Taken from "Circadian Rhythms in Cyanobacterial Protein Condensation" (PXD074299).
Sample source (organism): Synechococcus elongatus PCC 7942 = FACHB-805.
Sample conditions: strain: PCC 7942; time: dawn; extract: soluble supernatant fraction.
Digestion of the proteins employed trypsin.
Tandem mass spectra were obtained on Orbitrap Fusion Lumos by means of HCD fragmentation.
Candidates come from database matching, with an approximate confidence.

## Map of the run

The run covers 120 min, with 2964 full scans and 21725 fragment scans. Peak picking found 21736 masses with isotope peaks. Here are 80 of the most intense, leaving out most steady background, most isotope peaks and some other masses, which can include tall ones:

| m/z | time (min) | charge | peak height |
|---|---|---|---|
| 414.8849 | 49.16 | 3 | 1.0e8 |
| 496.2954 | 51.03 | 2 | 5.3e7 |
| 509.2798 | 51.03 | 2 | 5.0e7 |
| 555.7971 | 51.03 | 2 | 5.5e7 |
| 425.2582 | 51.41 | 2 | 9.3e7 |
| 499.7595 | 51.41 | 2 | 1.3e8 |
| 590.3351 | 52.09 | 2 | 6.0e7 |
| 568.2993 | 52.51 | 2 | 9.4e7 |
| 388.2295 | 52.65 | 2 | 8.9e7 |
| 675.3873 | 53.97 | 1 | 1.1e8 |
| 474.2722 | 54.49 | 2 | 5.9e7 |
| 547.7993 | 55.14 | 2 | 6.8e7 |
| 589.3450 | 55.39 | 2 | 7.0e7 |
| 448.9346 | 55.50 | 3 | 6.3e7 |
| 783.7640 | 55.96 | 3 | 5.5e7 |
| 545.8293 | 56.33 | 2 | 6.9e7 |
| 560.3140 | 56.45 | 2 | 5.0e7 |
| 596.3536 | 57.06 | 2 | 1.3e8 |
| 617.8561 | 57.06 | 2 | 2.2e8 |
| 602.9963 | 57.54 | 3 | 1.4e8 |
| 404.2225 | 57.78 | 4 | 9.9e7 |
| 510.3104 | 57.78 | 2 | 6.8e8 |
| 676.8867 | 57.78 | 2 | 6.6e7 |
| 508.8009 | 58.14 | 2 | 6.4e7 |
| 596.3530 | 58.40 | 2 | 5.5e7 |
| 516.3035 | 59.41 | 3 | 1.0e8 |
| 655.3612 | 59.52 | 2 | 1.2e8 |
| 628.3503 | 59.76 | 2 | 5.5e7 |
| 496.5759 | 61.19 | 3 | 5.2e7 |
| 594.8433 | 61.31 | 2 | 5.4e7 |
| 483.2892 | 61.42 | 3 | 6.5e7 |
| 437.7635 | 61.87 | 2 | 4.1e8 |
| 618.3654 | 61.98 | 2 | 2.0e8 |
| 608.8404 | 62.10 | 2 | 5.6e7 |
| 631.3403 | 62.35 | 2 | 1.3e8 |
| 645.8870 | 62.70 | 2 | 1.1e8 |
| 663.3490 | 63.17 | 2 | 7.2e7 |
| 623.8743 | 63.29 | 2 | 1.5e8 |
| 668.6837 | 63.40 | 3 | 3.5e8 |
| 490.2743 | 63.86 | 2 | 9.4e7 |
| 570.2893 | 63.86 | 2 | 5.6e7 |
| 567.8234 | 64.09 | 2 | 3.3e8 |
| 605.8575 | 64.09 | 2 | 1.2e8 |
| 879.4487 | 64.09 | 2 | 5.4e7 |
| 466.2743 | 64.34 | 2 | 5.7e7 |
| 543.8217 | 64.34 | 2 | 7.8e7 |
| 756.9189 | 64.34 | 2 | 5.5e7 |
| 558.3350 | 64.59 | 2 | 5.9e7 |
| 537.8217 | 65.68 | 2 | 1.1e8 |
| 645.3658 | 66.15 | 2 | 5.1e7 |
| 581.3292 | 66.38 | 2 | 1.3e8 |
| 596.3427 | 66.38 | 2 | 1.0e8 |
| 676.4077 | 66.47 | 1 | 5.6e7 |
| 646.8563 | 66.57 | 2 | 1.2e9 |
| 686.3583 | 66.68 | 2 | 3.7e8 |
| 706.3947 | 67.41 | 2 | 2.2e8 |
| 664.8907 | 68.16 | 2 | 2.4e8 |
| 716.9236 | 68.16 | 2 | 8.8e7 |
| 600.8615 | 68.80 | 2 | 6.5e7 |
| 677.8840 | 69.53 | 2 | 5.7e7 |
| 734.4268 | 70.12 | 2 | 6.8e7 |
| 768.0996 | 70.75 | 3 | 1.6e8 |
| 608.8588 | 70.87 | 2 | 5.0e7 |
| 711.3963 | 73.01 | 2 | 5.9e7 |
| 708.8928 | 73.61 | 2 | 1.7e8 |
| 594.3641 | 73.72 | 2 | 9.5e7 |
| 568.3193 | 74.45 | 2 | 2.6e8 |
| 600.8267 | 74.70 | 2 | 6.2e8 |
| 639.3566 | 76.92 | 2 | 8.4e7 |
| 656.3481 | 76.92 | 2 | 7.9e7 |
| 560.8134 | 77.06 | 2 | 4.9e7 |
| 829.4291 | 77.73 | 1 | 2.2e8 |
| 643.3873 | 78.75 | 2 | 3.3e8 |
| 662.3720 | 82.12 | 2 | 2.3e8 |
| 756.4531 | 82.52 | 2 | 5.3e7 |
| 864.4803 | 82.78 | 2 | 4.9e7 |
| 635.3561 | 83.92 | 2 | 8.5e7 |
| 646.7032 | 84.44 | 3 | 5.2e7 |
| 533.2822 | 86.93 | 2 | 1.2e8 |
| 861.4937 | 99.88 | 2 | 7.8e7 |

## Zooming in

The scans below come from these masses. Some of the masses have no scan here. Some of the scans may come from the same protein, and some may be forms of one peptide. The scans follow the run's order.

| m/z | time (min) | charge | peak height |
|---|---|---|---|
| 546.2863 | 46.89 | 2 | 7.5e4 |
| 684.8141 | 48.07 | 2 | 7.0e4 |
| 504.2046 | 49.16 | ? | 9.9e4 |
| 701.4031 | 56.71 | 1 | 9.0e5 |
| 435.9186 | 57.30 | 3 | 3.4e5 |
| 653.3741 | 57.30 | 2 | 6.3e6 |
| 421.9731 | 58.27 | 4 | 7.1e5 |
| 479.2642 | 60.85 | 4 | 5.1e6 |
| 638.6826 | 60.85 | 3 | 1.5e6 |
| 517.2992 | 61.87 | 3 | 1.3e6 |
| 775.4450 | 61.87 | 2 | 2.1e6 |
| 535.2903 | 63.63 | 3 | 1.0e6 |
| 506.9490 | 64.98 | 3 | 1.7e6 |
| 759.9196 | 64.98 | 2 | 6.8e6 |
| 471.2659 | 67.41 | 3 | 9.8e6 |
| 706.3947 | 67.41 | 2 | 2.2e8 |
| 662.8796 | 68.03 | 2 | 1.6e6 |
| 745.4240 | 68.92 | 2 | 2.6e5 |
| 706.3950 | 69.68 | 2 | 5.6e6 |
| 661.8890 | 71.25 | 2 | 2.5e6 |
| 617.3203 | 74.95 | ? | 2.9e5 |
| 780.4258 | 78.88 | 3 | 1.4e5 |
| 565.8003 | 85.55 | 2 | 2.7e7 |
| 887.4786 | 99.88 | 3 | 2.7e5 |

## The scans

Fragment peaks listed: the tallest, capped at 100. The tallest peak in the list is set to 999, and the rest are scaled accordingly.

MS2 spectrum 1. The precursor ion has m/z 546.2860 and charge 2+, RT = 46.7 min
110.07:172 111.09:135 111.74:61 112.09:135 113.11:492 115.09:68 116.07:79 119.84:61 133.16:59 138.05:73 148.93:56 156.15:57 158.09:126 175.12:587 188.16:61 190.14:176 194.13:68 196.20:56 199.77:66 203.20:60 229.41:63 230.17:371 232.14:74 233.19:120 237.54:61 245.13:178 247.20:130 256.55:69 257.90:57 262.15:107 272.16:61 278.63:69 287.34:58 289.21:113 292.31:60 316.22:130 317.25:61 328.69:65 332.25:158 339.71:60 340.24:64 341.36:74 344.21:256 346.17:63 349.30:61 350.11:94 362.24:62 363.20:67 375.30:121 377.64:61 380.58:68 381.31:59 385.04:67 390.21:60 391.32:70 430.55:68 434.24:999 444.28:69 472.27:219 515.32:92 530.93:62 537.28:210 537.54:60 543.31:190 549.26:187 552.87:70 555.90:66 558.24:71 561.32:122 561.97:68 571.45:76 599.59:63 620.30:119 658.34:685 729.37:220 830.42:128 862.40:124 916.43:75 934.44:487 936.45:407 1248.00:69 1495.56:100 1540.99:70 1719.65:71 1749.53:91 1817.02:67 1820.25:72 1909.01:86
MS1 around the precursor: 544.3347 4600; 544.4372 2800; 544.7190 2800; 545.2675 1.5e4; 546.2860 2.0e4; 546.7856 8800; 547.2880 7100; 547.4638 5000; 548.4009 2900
Peptide: (tmt)-NQAN(deam)ATSR, 99%
From: UDP-N-acetylmuramoylalanine--D-glutamate ligase (murD, Q31MM2)
Assignments: 112.09: immonium R-17; 158.09: y1-17; 175.12: y1; 230.17: tag ion; 245.13: y2-17; 262.15: y2; 316.22: a1; 344.21: b1; 346.17: y3-17; 363.20: y3; 434.24: y4; 444.28: a2; 472.27: b2; 515.32: a3; 537.28: parent-18^2+; 543.31: b3; 549.26: y5; 620.30: y6; 658.34: b4; 729.37: b5; 830.42: b6

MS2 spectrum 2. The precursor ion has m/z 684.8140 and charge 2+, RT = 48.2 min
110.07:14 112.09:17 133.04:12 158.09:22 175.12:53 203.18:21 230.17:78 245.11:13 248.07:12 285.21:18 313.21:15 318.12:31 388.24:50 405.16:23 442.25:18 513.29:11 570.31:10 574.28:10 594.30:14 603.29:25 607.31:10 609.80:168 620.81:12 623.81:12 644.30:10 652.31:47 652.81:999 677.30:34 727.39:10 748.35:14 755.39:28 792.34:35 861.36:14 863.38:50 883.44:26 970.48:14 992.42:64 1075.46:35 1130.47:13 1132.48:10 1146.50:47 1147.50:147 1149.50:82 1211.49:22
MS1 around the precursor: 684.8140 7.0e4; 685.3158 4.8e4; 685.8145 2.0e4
Peptide: (tmt)-M(ox)EAGGGAQSC(cam)R, 90%
From: Putative OxPP cycle protein OpcA (opcA, Q54709)
Assignments: 112.09: immonium R-17; 133.04: immonium C(cam); 158.09: y1-17; 175.12: y1; 230.17: tag ion; 318.12: y2-17; 405.16: y3-17; 442.25: b2-64; 513.29: b3-64; 570.31: b4-64; 652.81: parent-64^2+; 748.35: b6; 755.39: b7-64; 792.34: y8; 863.38: y9; 883.44: b8-64; 970.48: b9-64; 992.42: y10

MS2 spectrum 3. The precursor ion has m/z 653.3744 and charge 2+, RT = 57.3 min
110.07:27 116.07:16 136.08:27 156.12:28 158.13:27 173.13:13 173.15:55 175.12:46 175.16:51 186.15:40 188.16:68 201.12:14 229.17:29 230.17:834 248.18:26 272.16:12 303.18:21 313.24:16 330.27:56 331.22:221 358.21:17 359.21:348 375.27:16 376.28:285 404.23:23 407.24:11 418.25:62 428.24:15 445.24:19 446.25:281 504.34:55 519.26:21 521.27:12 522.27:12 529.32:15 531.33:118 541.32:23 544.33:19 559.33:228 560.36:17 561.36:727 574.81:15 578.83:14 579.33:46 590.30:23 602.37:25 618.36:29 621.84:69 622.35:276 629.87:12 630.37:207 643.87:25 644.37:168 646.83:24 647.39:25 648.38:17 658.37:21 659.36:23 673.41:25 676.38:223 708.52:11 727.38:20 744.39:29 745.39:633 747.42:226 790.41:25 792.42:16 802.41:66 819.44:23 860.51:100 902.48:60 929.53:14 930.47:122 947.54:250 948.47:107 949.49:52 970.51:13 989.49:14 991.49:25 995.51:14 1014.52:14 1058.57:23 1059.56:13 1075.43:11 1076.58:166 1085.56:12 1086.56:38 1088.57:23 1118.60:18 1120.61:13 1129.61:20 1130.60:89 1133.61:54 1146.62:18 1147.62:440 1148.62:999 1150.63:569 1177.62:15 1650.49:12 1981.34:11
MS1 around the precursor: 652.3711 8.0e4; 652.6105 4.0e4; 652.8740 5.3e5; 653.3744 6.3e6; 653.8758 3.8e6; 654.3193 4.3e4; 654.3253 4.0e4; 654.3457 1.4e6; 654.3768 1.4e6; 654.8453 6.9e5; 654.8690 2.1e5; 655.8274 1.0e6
Peptide: (tmt)-ESLADGQK(tmt), 99%
From: TPR repeat (Synpcc7942_0910, Q31PS9)
Assignments: 173.13: int SL-28; 201.12: int SL; 230.17: tag ion; 272.16: int SLA; 331.22: a1; 359.21: b1; 376.28: y1; 418.25: a2; 428.24: b2-18; 446.25: b2; 504.34: y2; 531.33: a3; 541.32: b3-18; 544.33: y3-17; 559.33: b3; 561.36: y3; 602.37: a4; 630.37: b4; 644.37: parent-18^2+; 658.37: y4-18; 659.36: y4-17; 676.38: y4; 727.38: b5-18; 745.39: b5; 747.42: y5; 802.41: b6; 860.51: y6; 902.48: a7; 929.53: y7-18; 930.47: b7; 947.54: y7

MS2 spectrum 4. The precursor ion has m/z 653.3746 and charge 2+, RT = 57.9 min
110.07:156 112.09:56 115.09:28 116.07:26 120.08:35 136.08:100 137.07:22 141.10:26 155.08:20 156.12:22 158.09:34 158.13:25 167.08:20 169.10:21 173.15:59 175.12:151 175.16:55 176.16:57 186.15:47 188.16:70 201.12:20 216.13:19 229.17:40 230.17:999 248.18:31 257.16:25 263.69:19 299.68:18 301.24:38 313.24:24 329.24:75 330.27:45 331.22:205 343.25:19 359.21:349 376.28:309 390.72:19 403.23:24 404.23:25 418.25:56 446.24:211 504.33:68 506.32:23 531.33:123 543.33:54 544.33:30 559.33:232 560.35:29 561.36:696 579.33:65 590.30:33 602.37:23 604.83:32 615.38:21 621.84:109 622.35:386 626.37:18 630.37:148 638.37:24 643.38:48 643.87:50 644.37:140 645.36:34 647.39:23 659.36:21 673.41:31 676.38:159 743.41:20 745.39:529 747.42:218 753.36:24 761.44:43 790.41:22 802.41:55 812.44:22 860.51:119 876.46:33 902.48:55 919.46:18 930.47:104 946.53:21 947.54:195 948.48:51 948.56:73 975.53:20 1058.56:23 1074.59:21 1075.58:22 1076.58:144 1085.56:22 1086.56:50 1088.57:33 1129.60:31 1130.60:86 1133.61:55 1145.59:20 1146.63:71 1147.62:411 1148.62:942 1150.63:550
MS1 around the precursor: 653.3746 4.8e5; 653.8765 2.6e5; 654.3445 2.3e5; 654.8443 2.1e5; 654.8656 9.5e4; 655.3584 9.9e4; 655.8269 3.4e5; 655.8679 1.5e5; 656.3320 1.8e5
Same precursor as scan 3. Shared peaks include scan 3's b7, y1, y2, y3, y4, y5, y6 and y7.
Peptide: (tmt)-ESLADGQK(tmt), 99%
From: TPR repeat (Synpcc7942_0910, Q31PS9)
Assignments: 230.17: tag ion; 331.22: a1; 359.21: b1; 376.28: y1; 418.25: a2; 446.24: b2; 504.33: y2; 531.33: a3; 544.33: y3-17; 559.33: b3; 561.36: y3; 602.37: a4; 630.37: b4; 644.37: parent-18^2+; 659.36: y4-17; 676.38: y4; 745.39: b5; 747.42: y5; 802.41: b6; 860.51: y6; 902.48: a7; 930.47: b7; 947.54: y7; 948.56: y7 isotope

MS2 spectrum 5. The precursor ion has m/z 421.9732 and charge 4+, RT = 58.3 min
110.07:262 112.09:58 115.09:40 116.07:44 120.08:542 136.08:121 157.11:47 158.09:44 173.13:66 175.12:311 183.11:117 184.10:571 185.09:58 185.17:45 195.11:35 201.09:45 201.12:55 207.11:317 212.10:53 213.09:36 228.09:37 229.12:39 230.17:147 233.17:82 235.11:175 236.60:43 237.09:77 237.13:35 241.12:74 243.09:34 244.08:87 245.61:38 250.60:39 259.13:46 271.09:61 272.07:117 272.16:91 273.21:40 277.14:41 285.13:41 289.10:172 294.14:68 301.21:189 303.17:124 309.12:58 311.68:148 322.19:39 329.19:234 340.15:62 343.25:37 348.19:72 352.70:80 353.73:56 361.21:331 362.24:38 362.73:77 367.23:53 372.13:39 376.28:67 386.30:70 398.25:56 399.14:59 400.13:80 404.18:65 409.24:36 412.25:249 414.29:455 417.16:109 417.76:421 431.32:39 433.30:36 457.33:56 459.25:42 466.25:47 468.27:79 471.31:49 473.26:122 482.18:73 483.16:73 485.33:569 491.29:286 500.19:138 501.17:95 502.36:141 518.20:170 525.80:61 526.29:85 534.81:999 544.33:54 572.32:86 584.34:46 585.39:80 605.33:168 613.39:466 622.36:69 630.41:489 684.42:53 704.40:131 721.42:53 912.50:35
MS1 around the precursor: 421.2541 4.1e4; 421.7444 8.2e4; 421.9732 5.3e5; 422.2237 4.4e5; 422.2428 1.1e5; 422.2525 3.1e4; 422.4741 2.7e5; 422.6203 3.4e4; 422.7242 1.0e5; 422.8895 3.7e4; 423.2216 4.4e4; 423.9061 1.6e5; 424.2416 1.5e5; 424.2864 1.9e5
Peptide: QC(cam)QTVSFIVHRPGR, 99%
From: Ribulose bisphosphate carboxylase small subunit (cbbS, Q31NB2)
Assignments: 110.07: immonium H; 112.09: immonium R-17; 120.08: immonium F; 157.11: y1-18; 158.09: y1-17; 173.13: int TV-28; 175.12: y1; 183.11: int TV-18; 201.12: int TV; 207.11: int SF-28; 235.11: int SF; 237.13: int VH; 271.09: b2-18; 272.07: b2-17; 289.10: b2; 303.17: y5-17^2+; 311.68: y5^2+; 329.19: y3; 348.19: int SFI; 352.70: y6-17^2+; 361.21: y6^2+; 399.14: b3-18; 400.13: b3-17; 409.24: y7-17^2+; 417.16: b3; 417.76: y7^2+; 468.27: y4-17; 491.29: y8^2+; 500.19: b4-18; 501.17: b4-17; 518.20: b4; 525.80: y9-18^2+; 526.29: y9-17^2+; 534.81: y9^2+; 584.34: y10^2+; 605.33: y5-17; 622.36: y5; 704.40: y6-17; 721.42: y6

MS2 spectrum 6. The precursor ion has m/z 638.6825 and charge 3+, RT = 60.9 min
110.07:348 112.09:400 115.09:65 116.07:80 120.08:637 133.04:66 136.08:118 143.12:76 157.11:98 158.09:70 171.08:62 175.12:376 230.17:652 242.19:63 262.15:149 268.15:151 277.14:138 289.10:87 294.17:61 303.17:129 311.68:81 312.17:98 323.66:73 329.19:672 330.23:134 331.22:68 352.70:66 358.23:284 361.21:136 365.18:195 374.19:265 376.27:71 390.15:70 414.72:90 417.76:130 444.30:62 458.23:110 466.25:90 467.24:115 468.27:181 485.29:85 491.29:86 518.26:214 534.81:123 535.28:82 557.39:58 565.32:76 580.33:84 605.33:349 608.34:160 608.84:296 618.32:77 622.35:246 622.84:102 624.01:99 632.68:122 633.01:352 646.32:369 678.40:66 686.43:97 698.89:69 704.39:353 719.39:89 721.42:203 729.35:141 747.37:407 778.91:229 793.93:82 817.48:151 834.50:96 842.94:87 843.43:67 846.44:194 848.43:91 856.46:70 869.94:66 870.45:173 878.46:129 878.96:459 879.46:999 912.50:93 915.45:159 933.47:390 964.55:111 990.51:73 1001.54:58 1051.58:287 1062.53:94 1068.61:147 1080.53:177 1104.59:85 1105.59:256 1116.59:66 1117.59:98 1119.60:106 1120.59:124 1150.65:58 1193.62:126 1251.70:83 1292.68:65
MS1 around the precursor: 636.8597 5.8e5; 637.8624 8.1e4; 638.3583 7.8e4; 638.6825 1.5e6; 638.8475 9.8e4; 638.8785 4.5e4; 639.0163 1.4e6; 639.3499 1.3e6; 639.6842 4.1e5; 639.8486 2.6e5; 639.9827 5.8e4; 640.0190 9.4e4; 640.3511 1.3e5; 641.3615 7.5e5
Compared with scan 5, the neutral mass is about 229.16 Da heavier. Shared peaks include that scan's y3, y5, y5^2+, y6, y6^2+, y7^2+, y8^2+ and y9^2+. Moved by the same mass: that scan's b2 to 518.26, b3 to 646.32, b4 to 747.37.
Peptide: (tmt)-QC(cam)QTVSFIVHRPGR, 99%
From: Ribulose bisphosphate carboxylase small subunit (cbbS, Q31NB2)
Assignments: 110.07: immonium H; 112.09: immonium R-17; 120.08: immonium F; 133.04: immonium C(cam); 157.11: y1-18; 158.09: y1-17; 175.12: y1; 230.17: tag ion; 289.10: int C(cam)Q; 294.17: int HR; 303.17: y5-17^2+; 311.68: y5^2+; 312.17: y3-17; 329.19: y3; 330.23: a1; 352.70: y6-17^2+; 358.23: b1; 361.21: y6^2+; 390.15: int C(cam)QT; 417.76: y7^2+; 468.27: y4-17; 485.29: y4; 491.29: y8^2+; 518.26: b2; 534.81: y9^2+; 605.33: y5-17; 618.32: a3; 622.35: y5; 632.68: parent-18^3+; 633.01: parent-17^3+; 646.32: b3; 698.89: y12^2+; 704.39: y6-17; 721.42: y6; 729.35: b4-18; 747.37: b4; 778.91: y13^2+; 817.48: y7-17; 834.50: y7; 846.44: b5; 915.45: b6-18; 933.47: b6; 964.55: y8-17; 1051.58: y9-17; 1062.53: b7-18; 1068.61: y9; 1080.53: b7; 1150.65: y10-17; 1193.62: b8; 1251.70: y11-17; 1292.68: b9

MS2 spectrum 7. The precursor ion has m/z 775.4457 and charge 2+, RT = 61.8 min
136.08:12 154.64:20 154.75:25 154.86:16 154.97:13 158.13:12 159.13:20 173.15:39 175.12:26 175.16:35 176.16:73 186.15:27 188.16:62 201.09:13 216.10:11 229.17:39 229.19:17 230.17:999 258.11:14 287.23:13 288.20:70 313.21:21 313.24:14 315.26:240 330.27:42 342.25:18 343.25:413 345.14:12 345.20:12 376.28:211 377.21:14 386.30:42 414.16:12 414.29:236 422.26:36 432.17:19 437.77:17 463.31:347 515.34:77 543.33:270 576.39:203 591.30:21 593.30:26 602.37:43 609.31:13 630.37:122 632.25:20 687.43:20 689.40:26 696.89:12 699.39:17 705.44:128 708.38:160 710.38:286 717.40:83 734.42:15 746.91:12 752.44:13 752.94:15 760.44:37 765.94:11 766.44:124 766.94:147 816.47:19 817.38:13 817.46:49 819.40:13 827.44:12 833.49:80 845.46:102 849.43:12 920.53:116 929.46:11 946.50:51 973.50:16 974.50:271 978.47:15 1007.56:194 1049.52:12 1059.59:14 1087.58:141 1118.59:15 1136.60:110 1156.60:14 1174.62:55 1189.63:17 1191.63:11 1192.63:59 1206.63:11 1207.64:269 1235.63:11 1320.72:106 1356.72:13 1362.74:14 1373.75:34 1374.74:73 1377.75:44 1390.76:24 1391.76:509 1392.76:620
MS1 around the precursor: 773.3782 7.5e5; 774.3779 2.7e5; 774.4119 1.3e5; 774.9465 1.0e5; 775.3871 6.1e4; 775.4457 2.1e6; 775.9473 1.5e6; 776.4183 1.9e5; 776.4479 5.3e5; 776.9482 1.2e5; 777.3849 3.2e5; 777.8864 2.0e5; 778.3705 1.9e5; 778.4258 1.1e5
Peptide: (tmt)-LAESSQEISK(tmt), 99%
From: Methyl-accepting chemotaxis sensory transducer (Synpcc7942_1015, Q31PH4)
Assignments: 201.09: int AE; 216.10: int SQ; 230.17: tag ion; 258.11: int QE; 315.26: a1; 343.25: b1; 345.14: int SQE; 376.28: y1; 386.30: a2; 414.29: b2; 432.17: int ESSQ; 463.31: y2; 515.34: a3; 543.33: b3; 576.39: y3; 602.37: a4; 630.37: b4; 687.43: y4-18; 689.40: a5; 699.39: b5-18; 705.44: y4; 717.40: b5; 766.44: parent-18^2+; 766.94: parent-17^2+; 816.47: y5-17; 817.46: a6; 827.44: b6-18; 833.49: y5; 845.46: b6; 920.53: y6; 946.50: a7; 974.50: b7; 1007.56: y7; 1059.59: a8; 1087.58: b8; 1118.59: y8-18; 1136.60: y8; 1156.60: b9-18; 1174.62: b9; 1189.63: y9-18; 1207.64: y9

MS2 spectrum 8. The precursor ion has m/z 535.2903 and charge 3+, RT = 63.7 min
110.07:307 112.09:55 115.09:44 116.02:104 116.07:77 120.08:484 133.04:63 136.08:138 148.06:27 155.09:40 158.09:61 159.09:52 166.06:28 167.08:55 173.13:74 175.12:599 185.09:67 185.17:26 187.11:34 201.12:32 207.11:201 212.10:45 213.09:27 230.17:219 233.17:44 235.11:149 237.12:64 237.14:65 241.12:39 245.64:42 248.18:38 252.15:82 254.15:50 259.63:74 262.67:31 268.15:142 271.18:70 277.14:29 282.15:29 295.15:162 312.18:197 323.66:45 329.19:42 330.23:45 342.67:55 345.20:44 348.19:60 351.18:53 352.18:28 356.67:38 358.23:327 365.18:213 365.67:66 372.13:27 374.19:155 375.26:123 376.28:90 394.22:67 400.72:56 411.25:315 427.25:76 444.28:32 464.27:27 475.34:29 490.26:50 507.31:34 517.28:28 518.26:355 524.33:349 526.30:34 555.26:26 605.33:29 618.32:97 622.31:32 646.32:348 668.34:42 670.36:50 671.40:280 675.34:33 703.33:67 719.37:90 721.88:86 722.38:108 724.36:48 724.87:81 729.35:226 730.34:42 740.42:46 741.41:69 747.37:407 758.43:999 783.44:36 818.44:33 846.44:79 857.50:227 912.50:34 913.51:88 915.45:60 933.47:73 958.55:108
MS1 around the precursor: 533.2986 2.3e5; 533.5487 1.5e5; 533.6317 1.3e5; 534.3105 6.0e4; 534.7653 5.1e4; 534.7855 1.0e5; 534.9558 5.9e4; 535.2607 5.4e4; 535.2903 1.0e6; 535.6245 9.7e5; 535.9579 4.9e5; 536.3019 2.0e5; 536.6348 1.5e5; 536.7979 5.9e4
Compared with scan 6, the neutral mass is about 310.18 Da lighter. Recurring here: that scan's b1, b2, b3, b4, b5, b6 and y1. Moved by the same mass, divided by the ion's charge: scan 6's y5 to 312.18 (y2 here), y6 to 411.25 (y3 here), y7 to 524.33 (y4 here), y7^2+ to 262.67 (y4^2+ here), y9 to 758.43 (y6 here).
Peptide: (tmt)-QC(cam)QTVSFIVHR, 99%
From: Ribulose bisphosphate carboxylase small subunit (cbbS, Q31NB2)
Assignments: 110.07: immonium H; 112.09: immonium R-17; 120.08: immonium F; 133.04: immonium C(cam); 158.09: y1-17; 173.13: int TV-28; 175.12: y1; 187.11: int VS; 201.12: int TV; 207.11: int SF-28; 230.17: tag ion; 235.11: int SF; 237.14: int VH; 262.67: y4^2+; 295.15: y2-17; 312.18: y2; 330.23: a1; 348.19: int SFI; 358.23: b1; 394.22: y3-17; 411.25: y3; 490.26: a2; 507.31: y4-17; 518.26: b2; 524.33: y4; 618.32: a3; 646.32: b3; 671.40: y5; 719.37: a4; 729.35: b4-18; 730.34: b4-17; 740.42: y6-18; 741.41: y6-17; 747.37: b4; 758.43: y6; 818.44: a5; 846.44: b5; 857.50: y7; 915.45: b6-18; 933.47: b6; 958.55: y8

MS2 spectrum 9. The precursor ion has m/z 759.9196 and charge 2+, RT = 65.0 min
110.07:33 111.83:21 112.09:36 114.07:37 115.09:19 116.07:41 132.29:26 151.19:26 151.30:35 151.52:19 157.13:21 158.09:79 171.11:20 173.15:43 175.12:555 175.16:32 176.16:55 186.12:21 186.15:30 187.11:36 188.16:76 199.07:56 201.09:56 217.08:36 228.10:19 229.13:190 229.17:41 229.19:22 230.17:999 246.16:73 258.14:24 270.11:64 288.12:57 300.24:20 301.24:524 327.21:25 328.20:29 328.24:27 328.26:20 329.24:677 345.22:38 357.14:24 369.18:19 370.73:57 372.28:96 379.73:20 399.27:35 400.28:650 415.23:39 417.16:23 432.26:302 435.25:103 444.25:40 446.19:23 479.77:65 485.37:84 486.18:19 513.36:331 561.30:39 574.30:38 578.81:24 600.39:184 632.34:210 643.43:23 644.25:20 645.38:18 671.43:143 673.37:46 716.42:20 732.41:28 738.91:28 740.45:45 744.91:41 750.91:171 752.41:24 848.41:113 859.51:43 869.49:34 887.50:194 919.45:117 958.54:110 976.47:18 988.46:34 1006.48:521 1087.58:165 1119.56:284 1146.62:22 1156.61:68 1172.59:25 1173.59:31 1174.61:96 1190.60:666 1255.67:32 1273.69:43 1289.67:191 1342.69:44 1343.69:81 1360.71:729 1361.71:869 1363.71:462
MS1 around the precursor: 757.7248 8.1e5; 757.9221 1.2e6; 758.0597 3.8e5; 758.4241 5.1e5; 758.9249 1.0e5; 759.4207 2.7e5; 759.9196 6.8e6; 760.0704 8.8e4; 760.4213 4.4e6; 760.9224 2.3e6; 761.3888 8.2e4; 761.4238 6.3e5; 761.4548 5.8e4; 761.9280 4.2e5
Peptide: (tmt)-VAISASEAESVAR, 99%
From: Methyl-accepting chemotaxis sensory transducer (Synpcc7942_1015, Q31PH4)
Assignments: 112.09: immonium R-17; 158.09: y1-17; 171.11: int VA; 175.12: y1; 187.11: int SV; 199.07: int SE-18; 201.09: int EA; 217.08: int SE; 229.13: y2-17; 230.17: tag ion; 246.16: y2; 258.14: int SVA; 270.11: int ASE-18; 288.12: int ASE; 301.24: a1; 327.21: y3-18; 328.20: y3-17; 329.24: b1; 345.22: y3; 372.28: a2; 400.28: b2; 415.23: y4-17; 417.16: int SEAE; 432.26: y4; 485.37: a3; 513.36: b3; 561.30: y5; 600.39: b4; 632.34: y6; 643.43: a5; 671.43: b5; 740.45: b6-18; 750.91: parent-18^2+; 848.41: y8; 859.51: a7; 869.49: b7-18; 887.50: b7; 919.45: y9; 958.54: b8; 988.46: y10-18; 1006.48: y10; 1087.58: b9; 1119.56: y11; 1146.62: a10; 1156.61: b10-18; 1172.59: y12-18; 1173.59: y12-18 isotope; 1174.61: b10; 1190.60: y12; 1255.67: b11-18; 1273.69: b11

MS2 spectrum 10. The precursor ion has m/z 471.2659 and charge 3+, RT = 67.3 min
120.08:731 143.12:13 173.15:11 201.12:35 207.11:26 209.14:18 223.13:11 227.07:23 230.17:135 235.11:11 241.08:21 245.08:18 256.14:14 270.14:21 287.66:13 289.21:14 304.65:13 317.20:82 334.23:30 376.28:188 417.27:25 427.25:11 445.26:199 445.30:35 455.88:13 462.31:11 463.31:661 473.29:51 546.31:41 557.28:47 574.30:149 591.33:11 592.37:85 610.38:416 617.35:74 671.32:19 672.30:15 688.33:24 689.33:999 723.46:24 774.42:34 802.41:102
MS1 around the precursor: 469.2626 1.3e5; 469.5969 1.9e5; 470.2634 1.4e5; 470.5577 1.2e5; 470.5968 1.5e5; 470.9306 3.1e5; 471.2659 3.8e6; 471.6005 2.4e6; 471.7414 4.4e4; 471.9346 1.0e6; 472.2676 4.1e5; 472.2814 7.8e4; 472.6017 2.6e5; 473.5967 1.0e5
Peptide: (tmt)-SQEDIFSK(tmt), 99%
From: Acyl carrier protein (acpP, Q31QV1)
Assignments: 120.08: immonium F; 207.11: int FS-28; 227.07: int ED-18; 230.17: tag ion; 235.11: int FS; 245.08: int ED; 289.21: a1; 317.20: b1; 376.28: y1; 417.27: a2; 427.25: b2-18; 445.26: b2; 445.30: y2-18; 463.31: y2; 546.31: a3; 557.28: b3-17; 574.30: b3; 592.37: y3-18; 610.38: y3; 671.32: b4-18; 672.30: b4-17; 689.33: b4; 723.46: y4; 774.42: a5; 802.41: b5

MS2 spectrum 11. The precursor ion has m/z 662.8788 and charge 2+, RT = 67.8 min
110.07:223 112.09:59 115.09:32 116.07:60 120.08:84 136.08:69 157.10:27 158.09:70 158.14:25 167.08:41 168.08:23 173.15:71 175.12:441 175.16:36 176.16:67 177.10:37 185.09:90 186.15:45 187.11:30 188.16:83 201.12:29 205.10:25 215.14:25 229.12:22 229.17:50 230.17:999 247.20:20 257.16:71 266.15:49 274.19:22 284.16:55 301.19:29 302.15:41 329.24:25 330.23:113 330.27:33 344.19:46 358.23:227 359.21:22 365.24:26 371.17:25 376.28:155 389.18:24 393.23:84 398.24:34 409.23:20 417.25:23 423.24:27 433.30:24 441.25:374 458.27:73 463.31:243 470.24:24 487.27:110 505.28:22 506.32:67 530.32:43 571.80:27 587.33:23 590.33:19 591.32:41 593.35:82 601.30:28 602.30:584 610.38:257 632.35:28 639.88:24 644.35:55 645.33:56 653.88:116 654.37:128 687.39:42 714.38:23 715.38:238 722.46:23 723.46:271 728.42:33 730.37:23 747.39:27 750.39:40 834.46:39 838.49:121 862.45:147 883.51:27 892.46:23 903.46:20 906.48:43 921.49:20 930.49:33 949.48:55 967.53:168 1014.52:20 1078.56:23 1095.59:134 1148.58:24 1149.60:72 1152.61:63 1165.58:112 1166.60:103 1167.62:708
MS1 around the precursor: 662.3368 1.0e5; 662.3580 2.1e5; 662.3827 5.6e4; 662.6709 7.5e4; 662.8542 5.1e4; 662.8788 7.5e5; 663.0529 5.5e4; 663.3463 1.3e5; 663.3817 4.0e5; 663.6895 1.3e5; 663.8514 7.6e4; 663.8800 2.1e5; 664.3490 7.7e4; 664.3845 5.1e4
Relative to scan 10, the neutral mass is about 87.03 Da lighter. Recurring here: that scan's y1, y2, y3 and y4. Shifted by that mass: that scan's b2 to 358.23 (b1 here), b3 to 487.27 (b2 here), b4 to 602.30 (b3 here), b5 to 715.38 (b4 here).
Peptide: (tmt)-QEDIFSK(tmt), 99%
From: Acyl carrier protein (acpP, Q31QV1)
Assignments: 120.08: immonium F; 230.17: tag ion; 330.23: a1; 358.23: b1; 376.28: y1; 463.31: y2; 470.24: b2-17; 487.27: b2; 593.35: y3-17; 602.30: b3; 610.38: y3; 653.88: parent-18^2+; 654.37: parent-17^2+; 687.39: a4; 715.38: b4; 723.46: y4; 834.46: a5; 838.49: y5; 862.45: b5; 921.49: a6; 949.48: b6; 967.53: y6

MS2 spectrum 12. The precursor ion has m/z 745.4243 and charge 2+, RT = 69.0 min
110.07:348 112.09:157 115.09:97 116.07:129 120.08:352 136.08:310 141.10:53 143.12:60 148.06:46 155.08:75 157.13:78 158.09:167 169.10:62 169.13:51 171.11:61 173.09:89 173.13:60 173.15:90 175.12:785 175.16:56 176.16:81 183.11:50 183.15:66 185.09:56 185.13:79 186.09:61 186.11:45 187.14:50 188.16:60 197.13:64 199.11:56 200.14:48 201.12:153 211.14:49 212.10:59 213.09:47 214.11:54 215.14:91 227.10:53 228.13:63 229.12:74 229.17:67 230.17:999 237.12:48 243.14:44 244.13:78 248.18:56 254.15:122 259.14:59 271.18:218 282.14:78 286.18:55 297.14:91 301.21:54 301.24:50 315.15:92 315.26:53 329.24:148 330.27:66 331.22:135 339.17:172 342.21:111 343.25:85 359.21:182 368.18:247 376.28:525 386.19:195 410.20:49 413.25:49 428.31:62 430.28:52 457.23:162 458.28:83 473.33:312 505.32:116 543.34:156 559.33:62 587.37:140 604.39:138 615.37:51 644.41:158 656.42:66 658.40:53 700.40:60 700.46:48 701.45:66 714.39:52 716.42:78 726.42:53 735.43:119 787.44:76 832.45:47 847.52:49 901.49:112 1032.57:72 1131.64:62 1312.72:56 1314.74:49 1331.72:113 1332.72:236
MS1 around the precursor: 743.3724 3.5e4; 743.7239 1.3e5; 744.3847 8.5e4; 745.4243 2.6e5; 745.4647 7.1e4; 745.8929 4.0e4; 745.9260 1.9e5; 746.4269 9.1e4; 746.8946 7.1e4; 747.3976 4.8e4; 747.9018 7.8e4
Peptide: (tmt)-EVTVENLSITR, 99%
From: non-specific serine/threonine protein kinase (Synpcc7942_1111, Q31P78)
Assignments: 112.09: immonium R-17; 158.09: y1-17; 175.12: y1; 230.17: tag ion; 259.14: y2-17; 331.22: a1; 359.21: b1; 430.28: a2; 458.28: b2; 559.33: b3; 658.40: b4; 787.44: b5; 832.45: y7; 901.49: b6; 1032.57: y9; 1131.64: y10

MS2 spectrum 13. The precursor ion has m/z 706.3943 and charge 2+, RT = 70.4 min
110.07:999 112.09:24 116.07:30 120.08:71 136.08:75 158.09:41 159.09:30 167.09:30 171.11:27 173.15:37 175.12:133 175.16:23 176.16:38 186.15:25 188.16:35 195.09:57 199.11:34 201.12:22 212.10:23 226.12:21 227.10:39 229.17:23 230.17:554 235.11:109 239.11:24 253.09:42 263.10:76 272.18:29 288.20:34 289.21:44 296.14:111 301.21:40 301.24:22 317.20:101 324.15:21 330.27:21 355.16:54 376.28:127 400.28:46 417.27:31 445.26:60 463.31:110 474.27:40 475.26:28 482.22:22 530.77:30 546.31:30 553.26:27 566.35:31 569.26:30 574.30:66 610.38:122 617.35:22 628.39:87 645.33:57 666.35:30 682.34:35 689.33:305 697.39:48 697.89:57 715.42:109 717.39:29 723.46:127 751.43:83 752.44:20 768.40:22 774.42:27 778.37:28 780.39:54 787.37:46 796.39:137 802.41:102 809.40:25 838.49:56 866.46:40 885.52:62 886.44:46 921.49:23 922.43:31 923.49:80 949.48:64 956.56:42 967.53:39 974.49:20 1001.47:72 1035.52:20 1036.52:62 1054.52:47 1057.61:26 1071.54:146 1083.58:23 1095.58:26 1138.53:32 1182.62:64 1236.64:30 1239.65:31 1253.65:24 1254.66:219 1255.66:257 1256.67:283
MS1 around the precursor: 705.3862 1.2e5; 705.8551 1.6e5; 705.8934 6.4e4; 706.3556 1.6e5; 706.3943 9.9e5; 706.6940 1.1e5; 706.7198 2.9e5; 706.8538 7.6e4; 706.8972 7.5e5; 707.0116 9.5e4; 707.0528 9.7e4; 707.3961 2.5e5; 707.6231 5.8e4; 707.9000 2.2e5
The same neutral mass as scan 10, at another charge, but 3 min later. Shared peaks include scan 10's b2, b3, b4, b5, y1, y2, y3 and y4.
Peptide: (tmt)-SQEDIFSK(tmt), 99%
From: Acyl carrier protein (acpP, Q31QV1)
Assignments: 120.08: immonium F; 230.17: tag ion; 289.21: a1; 317.20: b1; 376.28: y1; 417.27: a2; 445.26: b2; 463.31: y2; 475.26: y6-18^2+; 546.31: a3; 574.30: b3; 610.38: y3; 689.33: b4; 697.39: parent-18^2+; 697.89: parent-18^2+ isotope; 723.46: y4; 774.42: a5; 802.41: b5; 838.49: y5; 921.49: a6; 949.48: b6; 967.53: y6; 1036.52: b7; 1095.58: y7

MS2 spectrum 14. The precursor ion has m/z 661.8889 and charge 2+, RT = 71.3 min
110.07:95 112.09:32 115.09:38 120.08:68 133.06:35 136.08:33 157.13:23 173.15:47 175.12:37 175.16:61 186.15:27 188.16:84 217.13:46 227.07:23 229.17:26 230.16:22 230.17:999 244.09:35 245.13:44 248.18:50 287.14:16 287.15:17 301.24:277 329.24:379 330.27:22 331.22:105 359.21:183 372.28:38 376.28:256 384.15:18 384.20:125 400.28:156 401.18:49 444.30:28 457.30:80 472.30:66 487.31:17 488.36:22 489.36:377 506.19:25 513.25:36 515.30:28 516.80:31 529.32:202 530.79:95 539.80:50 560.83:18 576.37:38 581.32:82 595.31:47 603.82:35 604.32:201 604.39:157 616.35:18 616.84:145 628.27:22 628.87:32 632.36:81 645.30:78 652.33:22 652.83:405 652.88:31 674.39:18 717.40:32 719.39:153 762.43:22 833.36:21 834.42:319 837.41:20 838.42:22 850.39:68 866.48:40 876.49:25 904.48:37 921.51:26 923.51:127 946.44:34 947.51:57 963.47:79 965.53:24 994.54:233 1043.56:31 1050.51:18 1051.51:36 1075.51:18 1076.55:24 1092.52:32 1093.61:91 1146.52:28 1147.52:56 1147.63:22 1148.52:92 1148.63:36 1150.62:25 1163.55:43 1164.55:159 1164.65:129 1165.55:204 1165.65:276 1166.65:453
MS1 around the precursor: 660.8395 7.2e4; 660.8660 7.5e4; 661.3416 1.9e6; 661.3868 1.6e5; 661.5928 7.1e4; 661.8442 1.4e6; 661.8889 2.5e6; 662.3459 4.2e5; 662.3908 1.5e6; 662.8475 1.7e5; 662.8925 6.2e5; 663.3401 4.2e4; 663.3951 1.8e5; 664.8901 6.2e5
Peptide: (tmt)-VAGFDN(deam)IK(tmt), 99%
From: Ribulose bisphosphate carboxylase small subunit (cbbS, Q31NB2)
Assignments: 120.08: immonium F; 230.17: tag ion; 301.24: a1; 329.24: b1; 372.28: a2; 376.28: y1; 400.28: b2; 457.30: b3; 489.36: y2; 604.39: y3; 652.88: parent-18^2+; 719.39: b5; 834.42: b6; 866.48: y5; 923.51: y6; 947.51: b7; 994.54: y7

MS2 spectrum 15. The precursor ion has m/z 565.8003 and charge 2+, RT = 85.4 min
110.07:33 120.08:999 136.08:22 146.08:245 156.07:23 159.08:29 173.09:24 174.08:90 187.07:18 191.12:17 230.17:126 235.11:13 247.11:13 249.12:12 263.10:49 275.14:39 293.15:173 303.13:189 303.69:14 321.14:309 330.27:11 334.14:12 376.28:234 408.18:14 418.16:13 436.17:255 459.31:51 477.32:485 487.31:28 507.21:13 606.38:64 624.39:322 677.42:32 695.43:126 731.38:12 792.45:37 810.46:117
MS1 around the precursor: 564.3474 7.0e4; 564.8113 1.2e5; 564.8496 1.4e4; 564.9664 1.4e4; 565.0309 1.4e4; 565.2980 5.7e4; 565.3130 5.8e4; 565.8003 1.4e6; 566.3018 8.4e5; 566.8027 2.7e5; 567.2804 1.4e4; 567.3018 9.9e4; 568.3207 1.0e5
Peptide: none found

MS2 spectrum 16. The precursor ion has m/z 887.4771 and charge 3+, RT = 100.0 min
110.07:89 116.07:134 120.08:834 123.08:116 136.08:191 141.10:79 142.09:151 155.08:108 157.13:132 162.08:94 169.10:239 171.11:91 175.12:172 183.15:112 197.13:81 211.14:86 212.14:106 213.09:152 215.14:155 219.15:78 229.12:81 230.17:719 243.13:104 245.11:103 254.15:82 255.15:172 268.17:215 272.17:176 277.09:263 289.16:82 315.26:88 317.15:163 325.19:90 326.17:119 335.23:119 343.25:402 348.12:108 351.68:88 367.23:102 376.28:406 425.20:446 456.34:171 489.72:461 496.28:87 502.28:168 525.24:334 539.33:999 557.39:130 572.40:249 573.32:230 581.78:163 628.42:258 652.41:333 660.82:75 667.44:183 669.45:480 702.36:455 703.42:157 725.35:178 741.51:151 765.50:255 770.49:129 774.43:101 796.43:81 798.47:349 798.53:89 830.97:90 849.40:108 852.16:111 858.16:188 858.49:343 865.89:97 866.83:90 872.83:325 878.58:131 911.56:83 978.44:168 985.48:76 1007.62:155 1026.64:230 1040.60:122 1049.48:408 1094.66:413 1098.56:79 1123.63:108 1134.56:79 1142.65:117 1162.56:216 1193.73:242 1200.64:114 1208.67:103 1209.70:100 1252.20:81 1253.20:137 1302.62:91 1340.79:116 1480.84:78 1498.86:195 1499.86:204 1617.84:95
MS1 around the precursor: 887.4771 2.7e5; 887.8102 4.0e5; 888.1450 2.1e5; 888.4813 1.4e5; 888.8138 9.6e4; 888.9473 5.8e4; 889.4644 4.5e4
Peptide: (tmt)-GSQAEM(ox)EAIGTFVSELLLPGLPR, 99%
From: Putative OxPP cycle protein OpcA (opcA, Q54709)
Assignments: 120.08: immonium F; 175.12: y1; 230.17: tag ion; 255.15: y2-17; 268.17: int LPG; 272.17: y2; 348.12: int AEM(ox); 502.28: b3; 539.33: y5; 573.32: b4; 652.41: y6; 702.36: b5; 765.50: y7; 849.40: b6; 878.58: y8; 978.44: b7; 985.48: b8-64; 1007.62: y9; 1049.48: b8; 1094.66: y10; 1098.56: b9-64; 1134.56: a9; 1162.56: b9; 1193.73: y11; 1302.62: b11-18; 1340.79: y12; 1498.86: y14; 1499.86: y14 isotope

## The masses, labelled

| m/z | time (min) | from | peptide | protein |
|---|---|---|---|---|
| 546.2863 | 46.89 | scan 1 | (tmt)-NQAN(deam)ATSR | murD |
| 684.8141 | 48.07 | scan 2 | (tmt)-M(ox)EAGGGAQSC(cam)R | opcA |
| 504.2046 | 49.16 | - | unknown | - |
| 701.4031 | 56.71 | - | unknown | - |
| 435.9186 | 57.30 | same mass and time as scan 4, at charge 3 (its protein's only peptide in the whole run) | (tmt)-ESLADGQK(tmt) | TPR repeat (Q31PS9) (rests on one peptide) |
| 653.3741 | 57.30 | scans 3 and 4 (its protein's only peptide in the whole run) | (tmt)-ESLADGQK(tmt) | TPR repeat (Q31PS9) (rests on one peptide) |
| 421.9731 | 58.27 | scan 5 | QC(cam)QTVSFIVHRPGR | cbbS |
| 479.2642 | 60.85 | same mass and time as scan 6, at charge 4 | (tmt)-QC(cam)QTVSFIVHRPGR | cbbS |
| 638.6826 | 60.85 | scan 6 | (tmt)-QC(cam)QTVSFIVHRPGR | cbbS |
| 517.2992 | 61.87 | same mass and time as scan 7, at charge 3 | (tmt)-LAESSQEISK(tmt) | Methyl-accepting chemotaxis sensory transducer (Q31PH4) |
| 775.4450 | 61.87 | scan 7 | (tmt)-LAESSQEISK(tmt) | Methyl-accepting chemotaxis sensory transducer (Q31PH4) |
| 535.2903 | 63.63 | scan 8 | (tmt)-QC(cam)QTVSFIVHR | cbbS |
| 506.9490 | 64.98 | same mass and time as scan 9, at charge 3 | (tmt)-VAISASEAESVAR | Methyl-accepting chemotaxis sensory transducer (Q31PH4) |
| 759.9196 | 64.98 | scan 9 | (tmt)-VAISASEAESVAR | Methyl-accepting chemotaxis sensory transducer (Q31PH4) |
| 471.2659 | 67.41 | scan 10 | (tmt)-SQEDIFSK(tmt) | acpP |
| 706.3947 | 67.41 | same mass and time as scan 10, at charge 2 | (tmt)-SQEDIFSK(tmt) | acpP |
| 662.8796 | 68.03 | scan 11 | (tmt)-QEDIFSK(tmt) | acpP |
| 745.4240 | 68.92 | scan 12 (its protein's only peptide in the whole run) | (tmt)-EVTVENLSITR | non-specific serine/threonine protein kinase (Q31P78) (rests on one peptide) |
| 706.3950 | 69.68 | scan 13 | (tmt)-SQEDIFSK(tmt) | acpP |
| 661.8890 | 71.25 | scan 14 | (tmt)-VAGFDN(deam)IK(tmt) | cbbS |
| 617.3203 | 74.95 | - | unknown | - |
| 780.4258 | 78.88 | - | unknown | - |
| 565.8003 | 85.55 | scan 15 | unknown | - |
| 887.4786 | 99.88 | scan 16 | (tmt)-GSQAEM(ox)EAIGTFVSELLLPGLPR | opcA |

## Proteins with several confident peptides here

- Scans 2 and 16: 2 peptides of Putative OxPP cycle protein OpcA (opcA, Q54709). These scans cover residues 182-204 and 389-399 of its 445 residues.
- Scans 5, 6, 8 and 14: 3 peptides of Ribulose bisphosphate carboxylase small subunit (cbbS, Q31NB2). These scans cover residues 89-110 of its 111 residues.
- Scans 7 and 9: 2 peptides of Methyl-accepting chemotaxis sensory transducer (Synpcc7942_1015, Q31PH4). These scans cover residues 605-617 and 654-663 of its 839 residues.
- Scans 10, 11 and 13: 2 peptides of Acyl carrier protein (acpP, Q31QV1). These scans cover residues 2-9 of its 80 residues.